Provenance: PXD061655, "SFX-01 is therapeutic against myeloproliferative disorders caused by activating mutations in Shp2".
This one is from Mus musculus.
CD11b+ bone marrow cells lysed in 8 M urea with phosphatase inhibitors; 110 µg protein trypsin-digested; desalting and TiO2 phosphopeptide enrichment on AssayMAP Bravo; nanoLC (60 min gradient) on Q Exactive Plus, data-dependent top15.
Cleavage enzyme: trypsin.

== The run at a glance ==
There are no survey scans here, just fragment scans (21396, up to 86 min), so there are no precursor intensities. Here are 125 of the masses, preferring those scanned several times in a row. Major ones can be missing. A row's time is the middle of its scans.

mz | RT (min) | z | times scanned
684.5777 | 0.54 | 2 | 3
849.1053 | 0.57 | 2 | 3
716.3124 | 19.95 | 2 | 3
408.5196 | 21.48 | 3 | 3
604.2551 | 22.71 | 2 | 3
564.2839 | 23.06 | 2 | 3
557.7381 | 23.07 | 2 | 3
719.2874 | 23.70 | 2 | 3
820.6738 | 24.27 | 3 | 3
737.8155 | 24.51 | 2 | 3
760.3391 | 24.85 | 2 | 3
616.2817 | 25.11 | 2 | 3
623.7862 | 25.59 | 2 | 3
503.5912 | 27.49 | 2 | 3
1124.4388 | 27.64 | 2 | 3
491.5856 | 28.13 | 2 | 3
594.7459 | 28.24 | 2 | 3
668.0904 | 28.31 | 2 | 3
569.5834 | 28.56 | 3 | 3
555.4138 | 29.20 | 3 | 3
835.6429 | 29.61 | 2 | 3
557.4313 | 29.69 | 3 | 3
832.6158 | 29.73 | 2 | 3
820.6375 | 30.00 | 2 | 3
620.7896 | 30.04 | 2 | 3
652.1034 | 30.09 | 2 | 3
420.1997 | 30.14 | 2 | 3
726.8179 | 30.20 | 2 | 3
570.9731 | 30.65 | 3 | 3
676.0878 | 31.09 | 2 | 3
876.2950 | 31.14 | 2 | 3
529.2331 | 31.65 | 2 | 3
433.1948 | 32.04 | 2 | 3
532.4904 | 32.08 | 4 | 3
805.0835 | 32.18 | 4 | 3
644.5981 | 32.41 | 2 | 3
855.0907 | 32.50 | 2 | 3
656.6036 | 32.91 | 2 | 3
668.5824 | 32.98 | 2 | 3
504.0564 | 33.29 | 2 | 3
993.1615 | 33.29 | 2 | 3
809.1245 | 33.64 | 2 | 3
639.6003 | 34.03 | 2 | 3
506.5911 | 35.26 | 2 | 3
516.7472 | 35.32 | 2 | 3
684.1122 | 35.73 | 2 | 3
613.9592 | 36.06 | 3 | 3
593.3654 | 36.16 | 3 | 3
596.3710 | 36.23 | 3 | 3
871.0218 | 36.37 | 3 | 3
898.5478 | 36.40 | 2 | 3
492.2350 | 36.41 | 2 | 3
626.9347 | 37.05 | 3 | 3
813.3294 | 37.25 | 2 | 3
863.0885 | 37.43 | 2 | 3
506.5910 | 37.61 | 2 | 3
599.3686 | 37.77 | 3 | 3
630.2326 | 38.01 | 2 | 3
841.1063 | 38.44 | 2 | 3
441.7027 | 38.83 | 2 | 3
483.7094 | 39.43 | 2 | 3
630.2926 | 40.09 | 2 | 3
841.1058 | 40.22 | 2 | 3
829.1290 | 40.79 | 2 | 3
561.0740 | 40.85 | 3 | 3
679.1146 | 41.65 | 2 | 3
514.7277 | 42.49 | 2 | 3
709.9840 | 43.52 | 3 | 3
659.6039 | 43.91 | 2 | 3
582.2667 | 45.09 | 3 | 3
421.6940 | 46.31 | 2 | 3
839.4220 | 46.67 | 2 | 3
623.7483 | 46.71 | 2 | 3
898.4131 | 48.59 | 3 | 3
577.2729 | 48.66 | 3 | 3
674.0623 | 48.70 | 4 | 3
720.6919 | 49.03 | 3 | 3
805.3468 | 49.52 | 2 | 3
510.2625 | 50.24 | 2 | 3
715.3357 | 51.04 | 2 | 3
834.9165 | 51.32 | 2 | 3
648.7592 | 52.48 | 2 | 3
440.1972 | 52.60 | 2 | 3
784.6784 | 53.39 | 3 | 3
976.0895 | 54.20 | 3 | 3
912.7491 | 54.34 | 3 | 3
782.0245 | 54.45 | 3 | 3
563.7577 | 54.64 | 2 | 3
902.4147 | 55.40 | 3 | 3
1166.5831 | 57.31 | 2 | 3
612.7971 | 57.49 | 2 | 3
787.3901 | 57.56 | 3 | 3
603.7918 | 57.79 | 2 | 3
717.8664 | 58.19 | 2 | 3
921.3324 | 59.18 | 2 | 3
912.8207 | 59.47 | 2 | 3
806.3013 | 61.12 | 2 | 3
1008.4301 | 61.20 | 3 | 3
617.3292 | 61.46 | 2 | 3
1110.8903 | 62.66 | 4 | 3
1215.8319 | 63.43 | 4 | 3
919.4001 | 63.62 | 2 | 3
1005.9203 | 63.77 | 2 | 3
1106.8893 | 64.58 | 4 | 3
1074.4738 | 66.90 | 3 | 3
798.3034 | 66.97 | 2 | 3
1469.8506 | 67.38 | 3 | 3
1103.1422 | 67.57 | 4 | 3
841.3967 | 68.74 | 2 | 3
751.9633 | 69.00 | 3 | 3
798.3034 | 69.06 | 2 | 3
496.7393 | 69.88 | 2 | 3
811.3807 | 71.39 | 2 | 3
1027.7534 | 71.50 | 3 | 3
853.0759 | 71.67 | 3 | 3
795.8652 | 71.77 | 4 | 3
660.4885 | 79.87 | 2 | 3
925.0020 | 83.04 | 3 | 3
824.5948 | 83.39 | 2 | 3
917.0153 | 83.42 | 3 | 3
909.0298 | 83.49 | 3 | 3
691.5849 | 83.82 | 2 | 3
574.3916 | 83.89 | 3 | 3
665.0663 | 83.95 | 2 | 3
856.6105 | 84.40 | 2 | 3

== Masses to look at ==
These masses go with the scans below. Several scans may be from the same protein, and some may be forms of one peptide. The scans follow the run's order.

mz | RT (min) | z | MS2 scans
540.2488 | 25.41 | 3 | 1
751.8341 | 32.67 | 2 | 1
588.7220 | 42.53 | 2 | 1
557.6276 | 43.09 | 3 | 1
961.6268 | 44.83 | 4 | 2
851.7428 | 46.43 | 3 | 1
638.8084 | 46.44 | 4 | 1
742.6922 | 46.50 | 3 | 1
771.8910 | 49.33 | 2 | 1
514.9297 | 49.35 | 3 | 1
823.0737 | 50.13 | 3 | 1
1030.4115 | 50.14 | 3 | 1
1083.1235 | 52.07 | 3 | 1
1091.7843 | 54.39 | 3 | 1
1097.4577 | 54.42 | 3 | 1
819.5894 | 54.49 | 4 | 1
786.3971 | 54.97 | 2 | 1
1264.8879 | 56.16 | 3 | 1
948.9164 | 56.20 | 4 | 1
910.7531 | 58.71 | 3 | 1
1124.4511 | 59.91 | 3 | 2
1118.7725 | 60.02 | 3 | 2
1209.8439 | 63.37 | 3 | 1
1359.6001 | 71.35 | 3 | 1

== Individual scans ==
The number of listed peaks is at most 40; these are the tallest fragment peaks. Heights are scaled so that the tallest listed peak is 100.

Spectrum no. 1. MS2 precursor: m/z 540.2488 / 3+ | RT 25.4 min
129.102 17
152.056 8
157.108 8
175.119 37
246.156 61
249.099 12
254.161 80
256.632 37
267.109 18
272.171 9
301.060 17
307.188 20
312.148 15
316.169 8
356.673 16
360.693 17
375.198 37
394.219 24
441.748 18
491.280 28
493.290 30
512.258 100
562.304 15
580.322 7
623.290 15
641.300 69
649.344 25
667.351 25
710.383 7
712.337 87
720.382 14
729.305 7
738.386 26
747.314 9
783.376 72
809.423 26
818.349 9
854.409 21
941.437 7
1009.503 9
Annotated peaks:
y1 +R 175.119
y2 +A 246.156
y3 +E 375.198
y4 +H 512.258
y4 2+ 256.632
y5 +E 641.300
y6 +A 712.337
y6 2+ 356.673
y7 +A 783.376
y8 +A 854.409
y9 +S 941.437
b2 +RP 254.161
y1-H2O 157.108
y5-H2O 623.290
y5-H2O 2+ 312.148
b3-H2O 307.188
b4-H3PO4 394.219
b5-H3PO4 493.290
b6-H3PO4 580.322
b7-H3PO4 667.351
b7-H2O 747.314
b8-H3PO4 738.386
b8-H2O 818.349
b9-H3PO4 809.423
b11-H3PO4 1009.503
int(EH-H2O) 249.099
int(EH) 267.109
Top candidate: RPAS[Phospho]VSSAAAEHEAR - 0.95
Source protein: Interferon regulatory factor 2-binding protein 2 (Irf2bp2, E9Q1P8)

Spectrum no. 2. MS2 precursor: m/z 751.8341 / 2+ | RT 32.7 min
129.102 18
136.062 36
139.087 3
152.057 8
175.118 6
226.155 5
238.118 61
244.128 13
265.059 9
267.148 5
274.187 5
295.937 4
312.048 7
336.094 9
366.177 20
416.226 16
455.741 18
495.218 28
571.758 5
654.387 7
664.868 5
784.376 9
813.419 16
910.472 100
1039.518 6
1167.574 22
Annotated peaks:
y1 +R 175.118
y4 +PSG 416.226
y9 813.419
y10 +P 910.472
y10 2+ 455.741
y11 +E 1039.518
y13 +GA 1167.574
b2 +S[Phospho]P 265.059
b3 +A 336.094
b3-H3PO4 238.118
b5-H3PO4 366.177
b6-H3PO4 495.218
Top candidate: S[Phospho]PAGAEPPSAAAPSGR - 0.90
Source protein: Mitogen-activated protein kinase kinase kinase 1 (Map3k1, P53349)

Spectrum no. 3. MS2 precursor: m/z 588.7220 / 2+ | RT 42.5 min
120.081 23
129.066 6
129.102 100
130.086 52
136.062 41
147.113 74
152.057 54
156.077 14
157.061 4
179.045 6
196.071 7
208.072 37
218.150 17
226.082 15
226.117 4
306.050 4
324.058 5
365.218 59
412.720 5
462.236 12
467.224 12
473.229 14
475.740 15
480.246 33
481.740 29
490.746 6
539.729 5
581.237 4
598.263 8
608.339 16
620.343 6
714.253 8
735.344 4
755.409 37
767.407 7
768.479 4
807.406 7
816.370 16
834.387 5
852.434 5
Annotated peaks:
y1 +K 147.113
y2 +A 218.150
y3 +F 365.218
y4 +D 480.246
y5 +K 608.339
y6 +F 755.409
y1-H2O 129.102
y1-NH3 130.086
y4-H2O 462.236
y7-H3PO4 2+ 412.720
b2-H3PO4 157.061
b3-H3PO4 324.058
b6-H3PO4 714.253
parent-H3PO4 2+ 539.729
immonium F 120.081
Top candidate: SS[Phospho]S[Phospho]FKDFAK - 0.50; alternatively S[Phospho]SS[Phospho]FKDFAK - 0.45
The site of the modification is ambiguous.
Source protein: SAM and SH3 domain-containing protein 3 (Sash3, Q8K352)

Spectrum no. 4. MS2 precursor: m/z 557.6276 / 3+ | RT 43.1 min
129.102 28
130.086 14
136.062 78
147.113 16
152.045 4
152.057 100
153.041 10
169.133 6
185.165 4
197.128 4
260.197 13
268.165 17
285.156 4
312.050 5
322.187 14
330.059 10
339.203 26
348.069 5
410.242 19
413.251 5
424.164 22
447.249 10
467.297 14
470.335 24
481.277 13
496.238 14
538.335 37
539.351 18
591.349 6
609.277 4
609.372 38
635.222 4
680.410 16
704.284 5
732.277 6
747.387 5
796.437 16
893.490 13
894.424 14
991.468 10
Annotated peaks:
y1 +K 147.113
y2 +L 260.197
y4 +PL 470.335
y8 991.468
y8 2+ 496.238
b5 467.297
b6 +A 538.335
b7 +A 609.372
b8 +A 680.410
y1-H2O 129.102
y1-NH3 130.086
y5-H3PO4 539.351
y7-H3PO4 796.437
y8-H3PO4 893.490
y8-H3PO4 2+ 447.249
int(APV) 268.165
int(AAAA) 285.156
int(APVA) 339.203
int(PVAAA) 410.242
int(PVAAAA) 481.277
int(PC[Carbamidomethyl]S[Phospho]PL) 635.222
int(PPC[Carbamidomethyl]S[Phospho]PL) 732.277
Top candidate: KAPVAAAAPPC[Carbamidomethyl]S[Phospho]PLLK - 0.99
Source protein: CCAAT/enhancer-binding protein epsilon (Cebpe, Q6PZD9)

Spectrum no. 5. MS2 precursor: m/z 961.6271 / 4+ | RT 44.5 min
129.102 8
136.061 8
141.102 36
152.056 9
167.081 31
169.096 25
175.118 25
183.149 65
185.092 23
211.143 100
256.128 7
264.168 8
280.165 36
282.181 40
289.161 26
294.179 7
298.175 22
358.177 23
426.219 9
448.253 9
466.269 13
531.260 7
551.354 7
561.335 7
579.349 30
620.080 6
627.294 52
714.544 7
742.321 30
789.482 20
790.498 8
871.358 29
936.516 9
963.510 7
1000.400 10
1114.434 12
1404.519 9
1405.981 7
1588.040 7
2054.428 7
Annotated peaks:
y1 +R 175.118
y2 +N 289.161
y3 +H 426.219
y5 +NS 627.294
y6 +D 742.321
y7 +E 871.358
y8 +E 1000.400
b2 +LP 211.143
b3 +A 282.181
b5 +PS 466.269
b6 +L 579.349
b8 +PL 789.482
b9 +M[Oxidation] 936.516
b3-H2O 264.168
b5-H2O 448.253
b6-H2O 561.335
a2 183.149
a6 551.354
int(PA-CO) 141.102
int(PS-H2O) 167.081
int(PA) 169.096
int(PS) 185.092
int(APS) 256.128
int(PSL-H2O) 280.165
int(PSL) 298.175
int(PLM[Oxidation]) 358.177
Top candidate: LPAPSLPLM[Oxidation]MEGNGNGHEHC[Carbamidomethyl]S[Phospho]DC[Carbamidomethyl]ENEEDNSHNR - 0.65; alternatively LPAPSLPLMM[Oxidation]EGNGNGHEHC[Carbamidomethyl]S[Phospho]DC[Carbamidomethyl]ENEEDNSHNR - 0.25
The site of the modification is ambiguous.
Source protein: Glycylpeptide N-tetradecanoyltransferase 1 (Nmt1, O70310)

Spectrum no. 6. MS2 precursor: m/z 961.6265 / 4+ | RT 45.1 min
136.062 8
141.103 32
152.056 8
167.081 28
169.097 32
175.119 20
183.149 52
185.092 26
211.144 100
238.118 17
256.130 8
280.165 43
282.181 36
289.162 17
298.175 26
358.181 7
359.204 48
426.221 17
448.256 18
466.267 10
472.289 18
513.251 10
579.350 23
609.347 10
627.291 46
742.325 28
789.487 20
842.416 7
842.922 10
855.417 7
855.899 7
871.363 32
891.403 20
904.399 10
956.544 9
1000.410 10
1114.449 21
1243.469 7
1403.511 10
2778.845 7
Annotated peaks:
y1 +R 175.119
y2 +N 289.162
y3 +H 426.221
y4 +S 513.251
y5 +N 627.291
y6 +D 742.325
y7 +E 871.363
y8 +E 1000.410
y9 +N 1114.449
y11 +C[Carbamidomethyl]E 1403.511
b2 +LP 211.144
b3 +A 282.181
b5 +PS 466.267
b6 +L 579.350
b8 +PL 789.487
b5-H2O 448.256
a2 183.149
int(PA-CO) 141.103
int(PS-H2O) 167.081
int(PA) 169.097
int(PS) 185.092
int(APS-H2O) 238.118
int(APS) 256.130
int(PSL-H2O) 280.165
int(PSL) 298.175
Top candidate: LPAPSLPLMM[Oxidation]EGNGNGHEHC[Carbamidomethyl]S[Phospho]DC[Carbamidomethyl]ENEEDNSHNR - 0.65; alternatively LPAPSLPLM[Oxidation]MEGNGNGHEHC[Carbamidomethyl]S[Phospho]DC[Carbamidomethyl]ENEEDNSHNR - 0.35
The site of the modification is ambiguous.
Source protein: Glycylpeptide N-tetradecanoyltransferase 1 (Nmt1, O70310)

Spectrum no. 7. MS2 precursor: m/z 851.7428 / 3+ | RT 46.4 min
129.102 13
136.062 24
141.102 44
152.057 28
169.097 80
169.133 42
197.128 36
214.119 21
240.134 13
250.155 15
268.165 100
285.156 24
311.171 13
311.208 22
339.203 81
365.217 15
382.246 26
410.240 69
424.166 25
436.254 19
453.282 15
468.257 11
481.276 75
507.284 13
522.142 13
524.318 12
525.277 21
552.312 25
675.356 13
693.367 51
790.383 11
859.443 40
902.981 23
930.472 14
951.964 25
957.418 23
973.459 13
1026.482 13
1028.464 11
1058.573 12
Annotated peaks:
y4 468.257
y5 +G 525.277
y7 +PA 693.367
y9 +PS[Phospho] 957.418
y10 +A 1028.464
b2 +AP 169.097
b3 +V 268.165
b4 +A 339.203
b5 +A 410.240
b6 +A 481.276
b7 +A 552.312
y1-H2O 129.102
y7-H2O 675.356
y9-H3PO4 859.443
y10-H3PO4 930.472
y11-H3PO4 1058.573
y18-H3PO4 2+ 951.964
b3-H2O 250.155
a2 141.102
a4 311.208
a5 382.246
a6 453.282
a7 524.318
int(PV-CO) 169.133
int(PV) 197.128
int(AAA) 214.119
int(AAP) 240.134
int(AAAA) 285.156
int(AAAP) 311.171
int(PPC[Carbamidomethyl]S[Phospho]) 522.142
Top candidate: APVAAAAPPC[Carbamidomethyl]S[Phospho]PLLKAPS[Phospho]PAGPSHK isolated at M+1 - 0.99
Source protein: CCAAT/enhancer-binding protein epsilon (Cebpe, Q6PZD9)

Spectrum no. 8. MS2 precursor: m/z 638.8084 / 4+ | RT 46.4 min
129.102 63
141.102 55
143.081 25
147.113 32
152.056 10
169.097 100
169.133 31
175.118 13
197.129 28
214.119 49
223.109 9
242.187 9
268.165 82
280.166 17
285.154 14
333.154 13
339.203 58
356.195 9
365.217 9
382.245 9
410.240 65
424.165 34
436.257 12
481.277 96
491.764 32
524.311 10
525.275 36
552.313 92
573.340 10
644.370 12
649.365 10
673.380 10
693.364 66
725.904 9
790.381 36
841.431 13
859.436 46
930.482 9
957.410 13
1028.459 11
Annotated peaks:
y1 +K 147.113
y5 525.275
y7 +PA 693.364
y9 +PS[Phospho] 957.410
y10 +A 1028.459
b2 +AP 169.097
b3 +V 268.165
b4 +A 339.203
b5 +A 410.240
b6 +A 481.277
b7 +A 552.313
b8 +P 649.365
y1-H2O 129.102
y9-H3PO4 859.436
y10-H3PO4 930.482
a2 141.102
a5 382.245
int(AA) 143.081
int(PV-CO) 169.133
int(PV) 197.129
int(AAA) 214.119
int(LK) 242.187
int(AAAA) 285.154
Top candidate: APVAAAAPPC[Carbamidomethyl]S[Phospho]PLLKAPS[Phospho]PAGPSHK - 0.99
Source protein: CCAAT/enhancer-binding protein epsilon (Cebpe, Q6PZD9)

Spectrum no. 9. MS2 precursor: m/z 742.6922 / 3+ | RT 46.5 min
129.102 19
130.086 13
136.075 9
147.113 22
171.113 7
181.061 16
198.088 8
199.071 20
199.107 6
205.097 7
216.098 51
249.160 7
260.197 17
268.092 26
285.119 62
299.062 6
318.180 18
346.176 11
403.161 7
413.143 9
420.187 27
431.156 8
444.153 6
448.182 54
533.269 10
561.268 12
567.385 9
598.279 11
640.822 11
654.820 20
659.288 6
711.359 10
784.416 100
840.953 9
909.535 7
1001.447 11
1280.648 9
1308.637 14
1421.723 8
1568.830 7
Annotated peaks:
y1 +K 147.113
y2 +I 260.197
y5 +PPL 567.385
y9 909.535
y15 2+ 784.416
y16 2+ +I 840.953
b2 +SQ 216.098
y1-H2O 129.102
y1-NH3 130.086
b2-H2O 198.088
b2-NH3 199.071
b3-H3PO4 285.119
b4-H3PO4 448.182
b5-H3PO4 561.268
int(PT-CO) 171.113
int(PT) 199.107
int(S[Phospho]YI) 444.153
int(PTSGC[Carbamidomethyl]R) 659.288
immonium Y 136.075
Top candidate: SQS[Phospho]YIPTSGC[Carbamidomethyl]RPSTGPPLIK - 0.90
Source protein: Pleckstrin homology domain-containing family A member 2 (Plekha2, Q9ERS5)

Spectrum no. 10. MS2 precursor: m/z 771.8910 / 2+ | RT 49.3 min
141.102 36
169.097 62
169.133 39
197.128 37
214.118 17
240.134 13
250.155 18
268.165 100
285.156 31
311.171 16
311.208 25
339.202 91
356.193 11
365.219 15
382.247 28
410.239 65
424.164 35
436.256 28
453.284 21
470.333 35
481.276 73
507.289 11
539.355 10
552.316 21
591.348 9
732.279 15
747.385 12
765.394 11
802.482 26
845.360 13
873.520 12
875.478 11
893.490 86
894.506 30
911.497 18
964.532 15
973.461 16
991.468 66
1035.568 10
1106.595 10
Relative to scan 4, this peptide measures about 128.09 Da lighter. Recurring here: that scan's y4 and y8. Moved by the same mass: that scan's b5 to 339.202 (b4 here), b6 to 410.239 (b5 here), b7 to 481.276 (b6 here), b8 to 552.316 (b7 here).
Annotated peaks:
y4 470.333
y8 991.468
b2 +AP 169.097
b3 +V 268.165
b4 +A 339.202
b5 +A 410.239
b6 +A 481.276
b7 +A 552.316
y5-H3PO4 539.355
y8-H3PO4 893.490
y8-H2O 973.461
y9-H3PO4 964.532
y10-H3PO4 1035.568
y11-H3PO4 1106.595
b3-H2O 250.155
a2 141.102
a4 311.208
a5 382.247
a6 453.284
int(PV-CO) 169.133
int(PV) 197.128
int(AAA) 214.118
int(AAP) 240.134
int(AAAA) 285.156
int(AAAP) 311.171
int(PPC[Carbamidomethyl]S[Phospho]PL) 732.279
Top candidate: APVAAAAPPC[Carbamidomethyl]S[Phospho]PLLK - 0.99
Source protein: CCAAT/enhancer-binding protein epsilon (Cebpe, Q6PZD9)

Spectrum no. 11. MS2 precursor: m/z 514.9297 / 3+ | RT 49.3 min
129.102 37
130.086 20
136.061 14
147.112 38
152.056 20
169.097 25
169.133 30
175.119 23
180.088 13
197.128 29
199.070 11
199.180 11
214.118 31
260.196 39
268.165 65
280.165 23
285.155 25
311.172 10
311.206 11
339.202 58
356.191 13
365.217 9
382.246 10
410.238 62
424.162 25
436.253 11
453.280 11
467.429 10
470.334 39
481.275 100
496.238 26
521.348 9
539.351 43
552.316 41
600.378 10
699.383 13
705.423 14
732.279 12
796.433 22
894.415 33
Same neutral mass as scan 10, at another charge and at about the same time. The peaks in common include that scan's b2, b3, b4, b5, b6, b7 and y4.
Annotated peaks:
y1 +K 147.112
y2 +L 260.196
y4 +PL 470.334
y7 +PC[Carbamidomethyl]S[Phospho] 894.415
y8 2+ +P 496.238
b2 +AP 169.097
b3 +V 268.165
b4 +A 339.202
b5 +A 410.238
b6 +A 481.275
b7 +A 552.316
y1-H2O 129.102
y1-NH3 130.086
y5-H3PO4 539.351
y6-H3PO4 699.383
y7-H3PO4 796.433
a4 311.206
a5 382.246
a6 453.280
int(PV-CO) 169.133
int(PV) 197.128
int(AAA) 214.118
int(AAAA) 285.155
int(AAAP) 311.172
int(PPC[Carbamidomethyl]S[Phospho]PL) 732.279
Top candidate: APVAAAAPPC[Carbamidomethyl]S[Phospho]PLLK - 0.98
Source protein: CCAAT/enhancer-binding protein epsilon (Cebpe, Q6PZD9)

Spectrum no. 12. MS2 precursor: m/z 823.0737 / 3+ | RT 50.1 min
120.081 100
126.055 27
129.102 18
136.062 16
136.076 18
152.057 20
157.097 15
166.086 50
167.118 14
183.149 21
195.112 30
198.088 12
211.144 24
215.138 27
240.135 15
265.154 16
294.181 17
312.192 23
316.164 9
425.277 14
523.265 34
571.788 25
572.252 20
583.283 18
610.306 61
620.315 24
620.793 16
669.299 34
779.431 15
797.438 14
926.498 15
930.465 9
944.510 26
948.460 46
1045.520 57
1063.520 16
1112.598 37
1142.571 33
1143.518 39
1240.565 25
Annotated peaks:
y5 610.306
y10 2+ 572.252
y12 2+ +PP 669.299
b2 +IP 211.144
b4 +IT 425.277
b8 797.438
b9 +F 944.510
y9-H3PO4 948.460
y10-H3PO4 1045.520
y10-H3PO4 2+ 523.265
y11-H3PO4 1142.571
y11-H3PO4 2+ 571.788
y12-H3PO4 2+ 620.315
b8-H2O 779.431
b9-H2O 926.498
b11-H2O 1112.598
a2 183.149
int(PP-CO) 167.118
int(PP) 195.112
int(IT) 215.138
int(PIT-H2O) 294.181
int(PIT) 312.192
immonium F 120.081
Top candidate: IPITPTSSFVSPPPPTAS[Phospho]PHSNR - 0.80; alternatively IPITPTSSFVSPPPPT[Phospho]ASPHSNR - 0.05
The site of the modification is ambiguous.
Source protein: Interferon regulatory factor 2-binding protein 2 (Irf2bp2, E9Q1P8)

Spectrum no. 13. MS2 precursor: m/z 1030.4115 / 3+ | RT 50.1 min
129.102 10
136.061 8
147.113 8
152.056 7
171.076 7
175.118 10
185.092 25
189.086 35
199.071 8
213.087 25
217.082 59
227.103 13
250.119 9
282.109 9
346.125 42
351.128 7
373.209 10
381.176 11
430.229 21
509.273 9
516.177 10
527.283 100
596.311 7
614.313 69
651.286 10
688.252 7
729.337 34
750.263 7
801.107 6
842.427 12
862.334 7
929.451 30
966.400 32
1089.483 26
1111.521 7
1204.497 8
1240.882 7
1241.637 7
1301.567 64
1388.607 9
Annotated peaks:
y1 +K 147.113
y3 +PE 373.209
y4 +G 430.229
y5 +P 527.283
y6 +S 614.313
y7 +D 729.337
y8 +L 842.427
y9 +S 929.451
y10 +C[Carbamidomethyl] 1089.483
y11 +D 1204.497
y12 +P 1301.567
y12 2+ 651.286
y13 +S 1388.607
b2 +SE 217.082
b3 +E 346.125
b7 750.263
y1-H2O 129.102
y5-H2O 509.273
y6-H2O 596.311
b2-H2O 199.071
b5-H2O 516.177
a2 189.086
int(SP) 185.092
int(PD) 213.087
int(PE) 227.103
int(PGPE) 381.176
Top candidate: SEEMGDTLEEGSAS[Phospho]PTSPDC[Carbamidomethyl]SLDSPGPEK - 0.75; alternatively SEEMGDTLEEGS[Phospho]ASPTSPDC[Carbamidomethyl]SLDSPGPEK - 0.10; alternatively SEEMGDTLEEGSASPTS[Phospho]PDC[Carbamidomethyl]SLDSPGPEK - 0.10
The site of the modification is ambiguous.
Source protein: SAM and SH3 domain-containing protein 3 (Sash3, Q8K352)

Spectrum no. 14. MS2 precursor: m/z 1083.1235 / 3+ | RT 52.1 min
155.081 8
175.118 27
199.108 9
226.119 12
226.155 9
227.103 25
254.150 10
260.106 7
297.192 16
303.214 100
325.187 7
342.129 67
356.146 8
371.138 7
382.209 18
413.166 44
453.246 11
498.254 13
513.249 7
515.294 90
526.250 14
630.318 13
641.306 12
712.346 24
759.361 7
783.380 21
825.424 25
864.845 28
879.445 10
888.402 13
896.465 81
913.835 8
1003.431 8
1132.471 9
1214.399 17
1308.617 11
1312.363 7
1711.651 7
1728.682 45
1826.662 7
Annotated peaks:
y1 +R 175.118
y2 +K 303.214
y4 +PD 515.294
y5 +D 630.318
y6 +E 759.361
y7 +E 888.402
y8 +D 1003.431
y9 +E 1132.471
y15 1826.662
y15 2+ 913.835
b3 +APG 226.119
b4 +V 325.187
b5 +Q 453.246
b7 +MQ 712.346
b8 +A 783.380
b9 +I 896.465
b13 1308.617
y15-H3PO4 1728.682
y15-H3PO4 2+ 864.845
b9-NH3 879.445
a4 297.192
int(PG) 155.081
int(PE-CO) 199.108
int(PE) 227.103
int(PGV) 254.150
int(QM) 260.106
int(PED) 342.129
int(PEE) 356.146
int(PGVQ) 382.209
int(PEDA) 413.166
int(PGVQM) 513.249
int(PEDAI) 526.250
int(PGVQMQ) 641.306
Top candidate: APGVQMQAIPEDAIPEES[Phospho]GDEDEEDPDKR - 0.99
Source protein: Histone deacetylase 1 (Hdac1, O09106)

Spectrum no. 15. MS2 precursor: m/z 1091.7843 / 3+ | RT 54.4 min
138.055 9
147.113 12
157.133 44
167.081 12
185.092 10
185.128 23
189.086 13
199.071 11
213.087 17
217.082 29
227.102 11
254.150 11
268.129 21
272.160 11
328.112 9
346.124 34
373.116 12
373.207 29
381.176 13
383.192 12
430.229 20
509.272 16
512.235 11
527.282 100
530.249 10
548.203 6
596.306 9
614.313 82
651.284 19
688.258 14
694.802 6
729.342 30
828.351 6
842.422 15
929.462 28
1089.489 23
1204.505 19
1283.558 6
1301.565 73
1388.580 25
Annotated peaks:
y1 +K 147.113
y3 +PE 373.207
y4 +G 430.229
y5 +P 527.282
y6 +S 614.313
y7 +D 729.342
y8 +L 842.422
y9 +S 929.462
y10 +C[Carbamidomethyl] 1089.489
y11 +D 1204.505
y12 +P 1301.565
y12 2+ 651.284
y13 2+ +S 694.802
b2 +AL 185.128
b3 +S 272.160
b5 +EE 530.249
y5-H2O 509.272
y6-H2O 596.306
y12-H2O 1283.558
b3-H2O 254.150
b4-H2O 383.192
b5-H2O 512.235
a2 157.133
int(SP-H2O) 167.081
int(SP) 185.092
int(TS) 189.086
int(SE-H2O) 199.071
int(PD) 213.087
int(SE) 217.082
int(PE) 227.102
int(SEE-H2O) 328.112
int(SEE) 346.124
int(PDC[Carbamidomethyl]) 373.116
int(PGPE) 381.176
int(PDC[Carbamidomethyl]SLD) 688.258
Top candidate: ALSEEMGDTLEEGSAS[Phospho]PTSPDC[Carbamidomethyl]SLDSPGPEK - 0.85; alternatively ALSEEMGDTLEEGS[Phospho]ASPTSPDC[Carbamidomethyl]SLDSPGPEK - 0.05; alternatively ALSEEMGDT[Phospho]LEEGSASPTSPDC[Carbamidomethyl]SLDSPGPEK - 0.05
The site of the modification is ambiguous.
Source protein: SAM and SH3 domain-containing protein 3 (Sash3, Q8K352)

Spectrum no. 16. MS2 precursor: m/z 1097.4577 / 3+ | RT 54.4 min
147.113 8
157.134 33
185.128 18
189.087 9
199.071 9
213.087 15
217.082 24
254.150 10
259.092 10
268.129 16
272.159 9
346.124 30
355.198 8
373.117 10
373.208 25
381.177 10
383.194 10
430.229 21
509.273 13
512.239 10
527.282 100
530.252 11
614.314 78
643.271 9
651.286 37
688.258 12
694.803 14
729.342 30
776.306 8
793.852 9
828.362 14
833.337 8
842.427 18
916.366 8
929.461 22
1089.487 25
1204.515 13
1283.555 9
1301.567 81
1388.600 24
Annotated peaks:
y1 +K 147.113
y3 +PE 373.208
y4 +G 430.229
y5 +P 527.282
y6 +S 614.314
y7 +D 729.342
y8 +L 842.427
y9 +S 929.461
y10 +C[Carbamidomethyl] 1089.487
y11 +D 1204.515
y12 +P 1301.567
y12 2+ 651.286
y13 +S 1388.600
y13 2+ 694.803
y15 2+ +PT 793.852
b2 +AL 185.128
b3 +S 272.159
y3-H2O 355.198
y5-H2O 509.273
y12-H2O 1283.555
y16-H3PO4 2+ 828.362
b3-H2O 254.150
b4-H2O 383.194
b5-H2O 512.239
a2 157.134
int(TS) 189.087
int(SE-H2O) 199.071
int(PD) 213.087
int(SE) 217.082
int(EE) 259.092
int(SEE) 346.124
int(PDC[Carbamidomethyl]) 373.117
int(PGPE) 381.177
int(PDC[Carbamidomethyl]SLD) 688.258
Top candidate: ALSEEM[Oxidation]GDTLEEGSAS[Phospho]PTSPDC[Carbamidomethyl]SLDSPGPEK isolated at M+1 - 0.85
Source protein: SAM and SH3 domain-containing protein 3 (Sash3, Q8K352)

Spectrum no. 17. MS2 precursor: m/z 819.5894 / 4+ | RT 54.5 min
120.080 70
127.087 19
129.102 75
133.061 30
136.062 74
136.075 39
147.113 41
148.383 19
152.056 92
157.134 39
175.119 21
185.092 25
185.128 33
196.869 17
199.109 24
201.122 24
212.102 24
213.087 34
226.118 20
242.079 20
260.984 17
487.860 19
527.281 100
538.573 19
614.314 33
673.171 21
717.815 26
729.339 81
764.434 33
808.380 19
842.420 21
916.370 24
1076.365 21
Annotated peaks:
y1 +K 147.113
y5 527.281
y6 +S 614.314
y7 +D 729.339
y8 +L 842.420
b2 +AL 185.128
y1-H2O 129.102
b9-H2O 916.370
a2 157.134
Top candidate: ALSEEMGDTLEEGSAS[Phospho]PTSPDC[Carbamidomethyl]SLDSPGPEK isolated at M+2 - 0.20; alternatively ALSEEMGDTLEEGSASPTS[Phospho]PDC[Carbamidomethyl]SLDSPGPEK isolated at M+2 - 0.15; alternatively ALS[Phospho]EEMGDTLEEGSASPTSPDC[Carbamidomethyl]SLDSPGPEK isolated at M+2 - 0.10; alternatively ALSEEMGDTLEEGS[Phospho]ASPTSPDC[Carbamidomethyl]SLDSPGPEK isolated at M+2 - 0.05
The site of the modification is ambiguous.
Source protein: SAM and SH3 domain-containing protein 3 (Sash3, Q8K352), if the peptide is right

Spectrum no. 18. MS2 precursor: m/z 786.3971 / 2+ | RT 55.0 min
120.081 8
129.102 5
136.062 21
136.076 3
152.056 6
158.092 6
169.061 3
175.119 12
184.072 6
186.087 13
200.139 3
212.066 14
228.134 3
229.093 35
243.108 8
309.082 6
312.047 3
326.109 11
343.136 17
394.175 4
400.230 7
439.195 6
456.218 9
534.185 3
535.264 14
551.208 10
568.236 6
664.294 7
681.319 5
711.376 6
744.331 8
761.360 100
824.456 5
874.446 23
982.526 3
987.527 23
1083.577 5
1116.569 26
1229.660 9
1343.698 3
Annotated peaks:
y1 +R 175.119
y4 +SLC[Carbamidomethyl] 535.264
y6 +PE 761.360
y7 +I 874.446
y8 +L 987.527
y9 +E 1116.569
y10 +L 1229.660
y11 +N 1343.698
b2 +NN 229.093
b3 +N 343.136
b4 +L 456.218
y1-NH3 158.092
y6-NH3 744.331
b2-NH3 212.066
b3-NH3 326.109
b4-NH3 439.195
b5-NH3 568.236
b6-NH3 681.319
int(NL-CO) 200.139
int(NL) 228.134
Top candidate: NNNLELIPESLC[Carbamidomethyl]R - 0.99
Source protein: Protein flightless-1 homolog (Flii, Q9JJ28)

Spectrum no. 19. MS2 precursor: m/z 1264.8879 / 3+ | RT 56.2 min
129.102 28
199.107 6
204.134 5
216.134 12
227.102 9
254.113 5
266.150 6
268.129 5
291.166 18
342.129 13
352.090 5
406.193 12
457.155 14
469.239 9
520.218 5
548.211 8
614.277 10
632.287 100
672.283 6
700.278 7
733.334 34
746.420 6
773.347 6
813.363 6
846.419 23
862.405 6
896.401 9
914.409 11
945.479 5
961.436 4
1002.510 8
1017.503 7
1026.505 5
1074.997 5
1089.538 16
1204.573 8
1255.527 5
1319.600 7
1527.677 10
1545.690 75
Annotated peaks:
y2 +GK 204.134
y3 +S 291.166
y4 +D 406.193
y6 +PE 632.287
y7 +T 733.334
y8 +L 846.419
y9 +V 945.479
y10 +G 1002.510
y11 +S 1089.538
y12 +D 1204.573
y13 +D 1319.600
y15 +PE 1545.690
y15 2+ 773.347
b2 +SK 216.134
b8 862.405
y1-H2O 129.102
y6-H2O 614.277
y15-H2O 1527.677
b2-NH3 199.107
b5-H3PO4 469.239
b17-H3PO4 2+ 961.436
b19-H3PO4 2+ 1074.997
int(PE) 227.102
int(PED) 342.129
int(PSS[Phospho]) 352.090
int(PEDD) 457.155
int(PSS[Phospho]PV) 548.211
Top candidate: SKPSS[Phospho]PVVS[Phospho]EKEFNLDDNIPEDDSGVLTPEDSGK isolated at M+1 - 0.70; alternatively SKPS[Phospho]SPVVS[Phospho]EKEFNLDDNIPEDDSGVLTPEDSGK isolated at M+1 - 0.20
The site of the modification is ambiguous.
Source protein: SAM and SH3 domain-containing protein 3 (Sash3, Q8K352)

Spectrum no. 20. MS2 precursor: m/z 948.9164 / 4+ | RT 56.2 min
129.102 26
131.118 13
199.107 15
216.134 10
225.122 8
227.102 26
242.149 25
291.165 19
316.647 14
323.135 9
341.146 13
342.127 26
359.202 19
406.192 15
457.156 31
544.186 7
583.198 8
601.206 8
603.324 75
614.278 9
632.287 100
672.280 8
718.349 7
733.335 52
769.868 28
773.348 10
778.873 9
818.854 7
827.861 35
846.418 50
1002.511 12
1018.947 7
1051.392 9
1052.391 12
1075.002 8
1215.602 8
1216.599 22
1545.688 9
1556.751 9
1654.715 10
Annotated peaks:
y3 +SGK 291.165
y4 +D 406.192
y6 +PE 632.287
y6 2+ 316.647
y7 +T 733.335
y8 +L 846.418
y10 +GV 1002.511
y15 1545.688
y15 2+ 773.348
b2 +SK 216.134
y1-H2O 129.102
y6-H2O 614.278
b2-NH3 199.107
b19-H3PO4 2+ 1075.002
int(PE) 227.102
int(PED) 342.127
int(PEDD) 457.156
int(PEDDS) 544.186
int(PEDDSG) 601.206
Top candidate: SKPS[Phospho]S[Phospho]PVVSEKEFNLDDNIPEDDSGVLTPEDSGK isolated at M+1 - 0.25; alternatively SKPSS[Phospho]PVVS[Phospho]EKEFNLDDNIPEDDSGVLTPEDSGK isolated at M+1 - 0.20; alternatively SKPS[Phospho]SPVVS[Phospho]EKEFNLDDNIPEDDSGVLTPEDSGK isolated at M+1 - 0.05
The site of the modification is ambiguous.
Source protein: SAM and SH3 domain-containing protein 3 (Sash3, Q8K352), if the peptide is right

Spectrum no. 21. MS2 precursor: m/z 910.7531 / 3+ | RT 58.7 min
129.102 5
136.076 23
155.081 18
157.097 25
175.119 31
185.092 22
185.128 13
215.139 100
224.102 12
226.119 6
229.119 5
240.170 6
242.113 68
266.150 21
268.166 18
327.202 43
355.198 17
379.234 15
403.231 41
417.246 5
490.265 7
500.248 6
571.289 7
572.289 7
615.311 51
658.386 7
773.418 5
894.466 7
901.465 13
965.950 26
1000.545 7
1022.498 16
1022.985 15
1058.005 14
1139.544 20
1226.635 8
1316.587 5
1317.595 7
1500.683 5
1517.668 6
Annotated peaks:
y1 +R 175.119
y3 +VE 403.231
y5 +PD 615.311
b2 +SP 185.092
b3 +G 242.113
b4 +L 355.198
y8-H3PO4 894.466
y16-H3PO4 2+ 965.950
y17-H3PO4 2+ 1022.498
y19-H3PO4 2+ 1139.544
b3-H2O 224.102
b5-H2O 500.248
b6-H2O 571.289
b19-H3PO4 2+ 1058.005
a2 157.097
a4 327.202
int(PG) 155.081
int(AI) 185.128
int(VE) 229.119
int(PGL) 268.166
immonium Y 136.076
Top candidate: SPGLYAIGYEEC[Carbamidomethyl]IERPLS[Phospho]PDVER - 0.90
Source protein: Myb/SANT-like DNA-binding domain-containing protein 2 (Msantd2, Q6NZR2)

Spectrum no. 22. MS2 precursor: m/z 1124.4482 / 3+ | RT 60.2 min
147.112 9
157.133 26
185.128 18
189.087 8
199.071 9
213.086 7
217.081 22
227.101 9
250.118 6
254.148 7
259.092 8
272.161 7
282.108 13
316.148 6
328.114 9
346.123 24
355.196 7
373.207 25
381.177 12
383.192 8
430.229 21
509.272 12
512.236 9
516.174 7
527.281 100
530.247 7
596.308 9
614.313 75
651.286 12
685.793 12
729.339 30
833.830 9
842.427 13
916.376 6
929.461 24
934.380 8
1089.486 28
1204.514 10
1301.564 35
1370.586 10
Annotated peaks:
y1 +K 147.112
y3 +PE 373.207
y4 +G 430.229
y5 +P 527.281
y6 +S 614.313
y7 +D 729.339
y8 +L 842.427
y9 +S 929.461
y10 +C[Carbamidomethyl] 1089.486
y11 +D 1204.514
y12 +P 1301.564
y12 2+ 651.286
y15 2+ +PTS[Phospho] 833.830
b2 +AL 185.128
b3 +S 272.161
b5 +EE 530.247
y3-H2O 355.196
y5-H2O 509.272
y6-H2O 596.308
y13-H3PO4 1370.586
y13-H3PO4 2+ 685.793
b3-H2O 254.148
b4-H2O 383.192
b5-H2O 512.236
a2 157.133
int(SE-CO) 189.087
int(SE-H2O) 199.071
int(PD) 213.086
int(SE) 217.081
int(PE) 227.101
int(EE) 259.092
int(SLD) 316.148
int(SEE-H2O) 328.114
int(SEE) 346.123
int(PGPE) 381.177
Top candidate: ALSEEM[Oxidation]GDTLEEGSAS[Phospho]PTS[Phospho]PDC[Carbamidomethyl]SLDSPGPEK isolated at M+2 - 0.55; alternatively ALSEEM[Oxidation]GDTLEEGS[Phospho]ASPTS[Phospho]PDC[Carbamidomethyl]SLDSPGPEK isolated at M+2 - 0.15; alternatively ALSEEM[Oxidation]GDT[Phospho]LEEGSASPTS[Phospho]PDC[Carbamidomethyl]SLDSPGPEK isolated at M+2 - 0.15
The site of the modification is ambiguous.
Source protein: SAM and SH3 domain-containing protein 3 (Sash3, Q8K352)

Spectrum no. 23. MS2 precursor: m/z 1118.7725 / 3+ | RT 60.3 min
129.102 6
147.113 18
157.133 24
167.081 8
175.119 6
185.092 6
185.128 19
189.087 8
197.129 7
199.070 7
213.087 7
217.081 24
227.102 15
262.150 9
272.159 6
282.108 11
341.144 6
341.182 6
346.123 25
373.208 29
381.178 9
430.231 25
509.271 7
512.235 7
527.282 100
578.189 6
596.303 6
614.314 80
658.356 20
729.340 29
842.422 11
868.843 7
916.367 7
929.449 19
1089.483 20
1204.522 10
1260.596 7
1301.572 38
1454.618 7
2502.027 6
Annotated peaks:
y1 +K 147.113
y3 +PE 373.208
y4 +G 430.231
y5 +P 527.282
y6 +S 614.314
y7 +D 729.340
y8 +L 842.422
y9 +S 929.449
y10 +C[Carbamidomethyl] 1089.483
y11 +D 1204.522
y12 +P 1301.572
b2 +AL 185.128
b3 +S 272.159
y1-H2O 129.102
y5-H2O 509.271
y6-H2O 596.303
b5-H2O 512.235
b9-H2O 916.367
a2 157.133
int(SP-H2O) 167.081
int(SP) 185.092
int(SE-CO) 189.087
int(SE-H2O) 199.070
int(PD) 213.087
int(SE) 217.081
int(PE) 227.102
int(SEE) 346.123
int(PGPE) 381.178
int(PTS[Phospho]PD) 578.189
Top candidate: ALSEEMGDTLEEGSAS[Phospho]PTS[Phospho]PDC[Carbamidomethyl]SLDSPGPEK isolated at M+1 - 0.40; alternatively ALSEEMGDTLEEGS[Phospho]AS[Phospho]PTSPDC[Carbamidomethyl]SLDSPGPEK isolated at M+1 - 0.10; alternatively ALSEEMGDTLEEGS[Phospho]ASPTS[Phospho]PDC[Carbamidomethyl]SLDSPGPEK isolated at M+1 - 0.10; alternatively ALSEEMGDT[Phospho]LEEGSAS[Phospho]PTSPDC[Carbamidomethyl]SLDSPGPEK isolated at M+1 - 0.05
The site of the modification is ambiguous.
Source protein: SAM and SH3 domain-containing protein 3 (Sash3, Q8K352), if the peptide is right

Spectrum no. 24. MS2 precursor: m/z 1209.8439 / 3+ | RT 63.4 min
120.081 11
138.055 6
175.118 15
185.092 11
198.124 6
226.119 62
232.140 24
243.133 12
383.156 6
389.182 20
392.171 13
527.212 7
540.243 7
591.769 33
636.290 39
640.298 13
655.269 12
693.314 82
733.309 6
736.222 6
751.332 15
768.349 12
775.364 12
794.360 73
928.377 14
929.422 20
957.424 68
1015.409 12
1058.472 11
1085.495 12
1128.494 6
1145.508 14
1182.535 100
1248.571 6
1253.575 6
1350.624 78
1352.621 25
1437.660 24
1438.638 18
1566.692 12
Annotated peaks:
y1 +R 175.118
y2 +G 232.140
y3 +C[Carbamidomethyl] 392.171
y5 +PF 636.290
y6 +G 693.314
y7 +T 794.360
y8 +Y 957.424
y9 +Q 1085.495
y10 +P 1182.535
y10 2+ 591.769
y11 +A 1253.575
y12 +P 1350.624
y13 +S 1437.660
y14 +E 1566.692
int(SP) 185.092
int(PQ-CO) 198.124
int(PQ) 226.119
int(EL) 243.133
int(PQY) 389.182
immonium F 120.081
Top candidate: QTSTGSELC[Carbamidomethyl]S[Phospho]PGPGSGSFLEESPAPQYTGPFC[Carbamidomethyl]GR isolated at M+2 - 0.30; alternatively QTS[Phospho]TGSELC[Carbamidomethyl]SPGPGSGSFLEESPAPQYTGPFC[Carbamidomethyl]GR isolated at M+2 - 0.20; alternatively QTSTGS[Phospho]ELC[Carbamidomethyl]SPGPGSGSFLEESPAPQYTGPFC[Carbamidomethyl]GR isolated at M+2 - 0.15; alternatively QT[Phospho]STGSELC[Carbamidomethyl]SPGPGSGSFLEESPAPQYTGPFC[Carbamidomethyl]GR isolated at M+2 - 0.10
The site of the modification is ambiguous.
Source protein: SAM and SH3 domain-containing protein 3 (Sash3, Q8K352), if the peptide is right

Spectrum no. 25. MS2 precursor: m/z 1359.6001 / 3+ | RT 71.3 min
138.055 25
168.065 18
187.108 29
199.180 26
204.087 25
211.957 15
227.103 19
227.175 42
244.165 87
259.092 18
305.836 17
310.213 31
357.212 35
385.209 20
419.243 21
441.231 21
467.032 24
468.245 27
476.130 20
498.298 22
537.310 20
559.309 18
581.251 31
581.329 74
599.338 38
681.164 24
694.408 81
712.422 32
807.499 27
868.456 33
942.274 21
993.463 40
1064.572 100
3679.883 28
Annotated peaks:
y2 +PK 244.165
y3 2+ +E 187.108
y5 +VS 559.309
y8 +AHT 868.456
y10 +PV 1064.572
b2 +LL 227.175
b6 599.338
b7 +L 712.422
b3-H2O 310.213
b6-H2O 581.329
b7-H2O 694.408
b8-H2O 807.499
a2 199.180
int(EP) 227.103
int(EE) 259.092
int(LTAA) 357.212
int(AAEL) 385.209
Top candidate: LLTAAELLLDYDTGSEEAEEGAES[Phospho]S[Phospho]QEPVAHTVSEPK isolated at M+1 - 0.10; alternatively LLTAAELLLDYDTGS[Phospho]EEAEEGAESS[Phospho]QEPVAHTVSEPK isolated at M+1 - 0.10; alternatively LLTAAELLLDYDTGS[Phospho]EEAEEGAES[Phospho]SQEPVAHTVSEPK isolated at M+1 - 0.10; alternatively LLTAAELLLDYDT[Phospho]GSEEAEEGAESS[Phospho]QEPVAHTVSEPK isolated at M+1 - 0.05
The site of the modification is ambiguous.
Source protein: SAM and SH3 domain-containing protein 3 (Sash3, Q8K352), if the peptide is right

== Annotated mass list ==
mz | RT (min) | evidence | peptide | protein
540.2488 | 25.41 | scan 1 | RPAS[Phospho]VSSAAAEHEAR | Irf2bp2
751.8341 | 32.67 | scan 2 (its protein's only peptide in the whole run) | S[Phospho]PAGAEPPSAAAPSGR | Map3k1 (rests on one peptide)
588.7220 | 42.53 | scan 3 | SS[Phospho]S[Phospho]FKDFAK (site uncertain) | Sash3
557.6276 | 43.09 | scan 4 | KAPVAAAAPPC[Carbamidomethyl]S[Phospho]PLLK | Cebpe
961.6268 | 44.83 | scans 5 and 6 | LPAPSLPLMM[Oxidation]EGNGNGHEHC[Carbamidomethyl]S[Phospho]DC[Carbamidomethyl]ENEEDNSHNR (site uncertain) | Nmt1
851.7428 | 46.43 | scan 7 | APVAAAAPPC[Carbamidomethyl]S[Phospho]PLLKAPS[Phospho]PAGPSHK isolated at M+1 | Cebpe
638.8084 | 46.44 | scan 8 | APVAAAAPPC[Carbamidomethyl]S[Phospho]PLLKAPS[Phospho]PAGPSHK | Cebpe
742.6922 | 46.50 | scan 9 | SQS[Phospho]YIPTSGC[Carbamidomethyl]RPSTGPPLIK | Plekha2
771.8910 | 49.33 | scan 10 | APVAAAAPPC[Carbamidomethyl]S[Phospho]PLLK | Cebpe
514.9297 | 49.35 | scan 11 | APVAAAAPPC[Carbamidomethyl]S[Phospho]PLLK | Cebpe
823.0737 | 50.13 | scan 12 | IPITPTSSFVSPPPPTAS[Phospho]PHSNR (site uncertain) | Irf2bp2
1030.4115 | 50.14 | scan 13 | SEEMGDTLEEGSAS[Phospho]PTSPDC[Carbamidomethyl]SLDSPGPEK (site uncertain) | Sash3
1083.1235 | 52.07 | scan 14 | APGVQMQAIPEDAIPEES[Phospho]GDEDEEDPDKR | Hdac1
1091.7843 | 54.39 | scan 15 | ALSEEMGDTLEEGSAS[Phospho]PTSPDC[Carbamidomethyl]SLDSPGPEK (site uncertain) | Sash3
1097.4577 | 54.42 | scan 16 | ALSEEM[Oxidation]GDTLEEGSAS[Phospho]PTSPDC[Carbamidomethyl]SLDSPGPEK isolated at M+1 | Sash3
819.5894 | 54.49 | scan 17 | ALSEEMGDTLEEGSAS[Phospho]PTSPDC[Carbamidomethyl]SLDSPGPEK isolated at M+2 (only a guess) | Sash3, if the peptide is right
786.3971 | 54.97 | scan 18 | NNNLELIPESLC[Carbamidomethyl]R | Flii
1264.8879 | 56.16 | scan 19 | SKPSS[Phospho]PVVS[Phospho]EKEFNLDDNIPEDDSGVLTPEDSGK isolated at M+1 (site uncertain) | Sash3
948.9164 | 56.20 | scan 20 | SKPS[Phospho]S[Phospho]PVVSEKEFNLDDNIPEDDSGVLTPEDSGK isolated at M+1 (only a guess) | Sash3, if the peptide is right
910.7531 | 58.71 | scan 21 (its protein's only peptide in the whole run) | SPGLYAIGYEEC[Carbamidomethyl]IERPLS[Phospho]PDVER | Msantd2 (rests on one peptide)
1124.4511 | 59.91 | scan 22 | ALSEEM[Oxidation]GDTLEEGSAS[Phospho]PTS[Phospho]PDC[Carbamidomethyl]SLDSPGPEK isolated at M+2 (site uncertain) | Sash3
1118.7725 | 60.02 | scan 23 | ALSEEMGDTLEEGSAS[Phospho]PTS[Phospho]PDC[Carbamidomethyl]SLDSPGPEK isolated at M+1 (only a guess) | Sash3, if the peptide is right
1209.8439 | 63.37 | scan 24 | QTSTGSELC[Carbamidomethyl]S[Phospho]PGPGSGSFLEESPAPQYTGPFC[Carbamidomethyl]GR isolated at M+2 (only a guess) | Sash3, if the peptide is right
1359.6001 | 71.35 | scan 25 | LLTAAELLLDYDTGSEEAEEGAES[Phospho]S[Phospho]QEPVAHTVSEPK isolated at M+1 (only a guess) | Sash3, if the peptide is right

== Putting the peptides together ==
- Scans 1 and 12: 2 peptides of Interferon regulatory factor 2-binding protein 2 (Irf2bp2, E9Q1P8). These scans cover residues 223-237 and 372-394 of its 570 residues.
- Scans 3, 13, 15, 16, 19 and 22: 4 peptides of SAM and SH3 domain-containing protein 3 (Sash3, Q8K352). These scans cover residues 25-67 and 95-125 of its 380 residues. Scans 17, 20, 23, 24 and 25 may belong here too.
- Scans 4, 7, 8, 10 and 11: 3 peptides of CCAAT/enhancer-binding protein epsilon (Cebpe, Q6PZD9). These scans cover residues 170-195 of its 281 residues.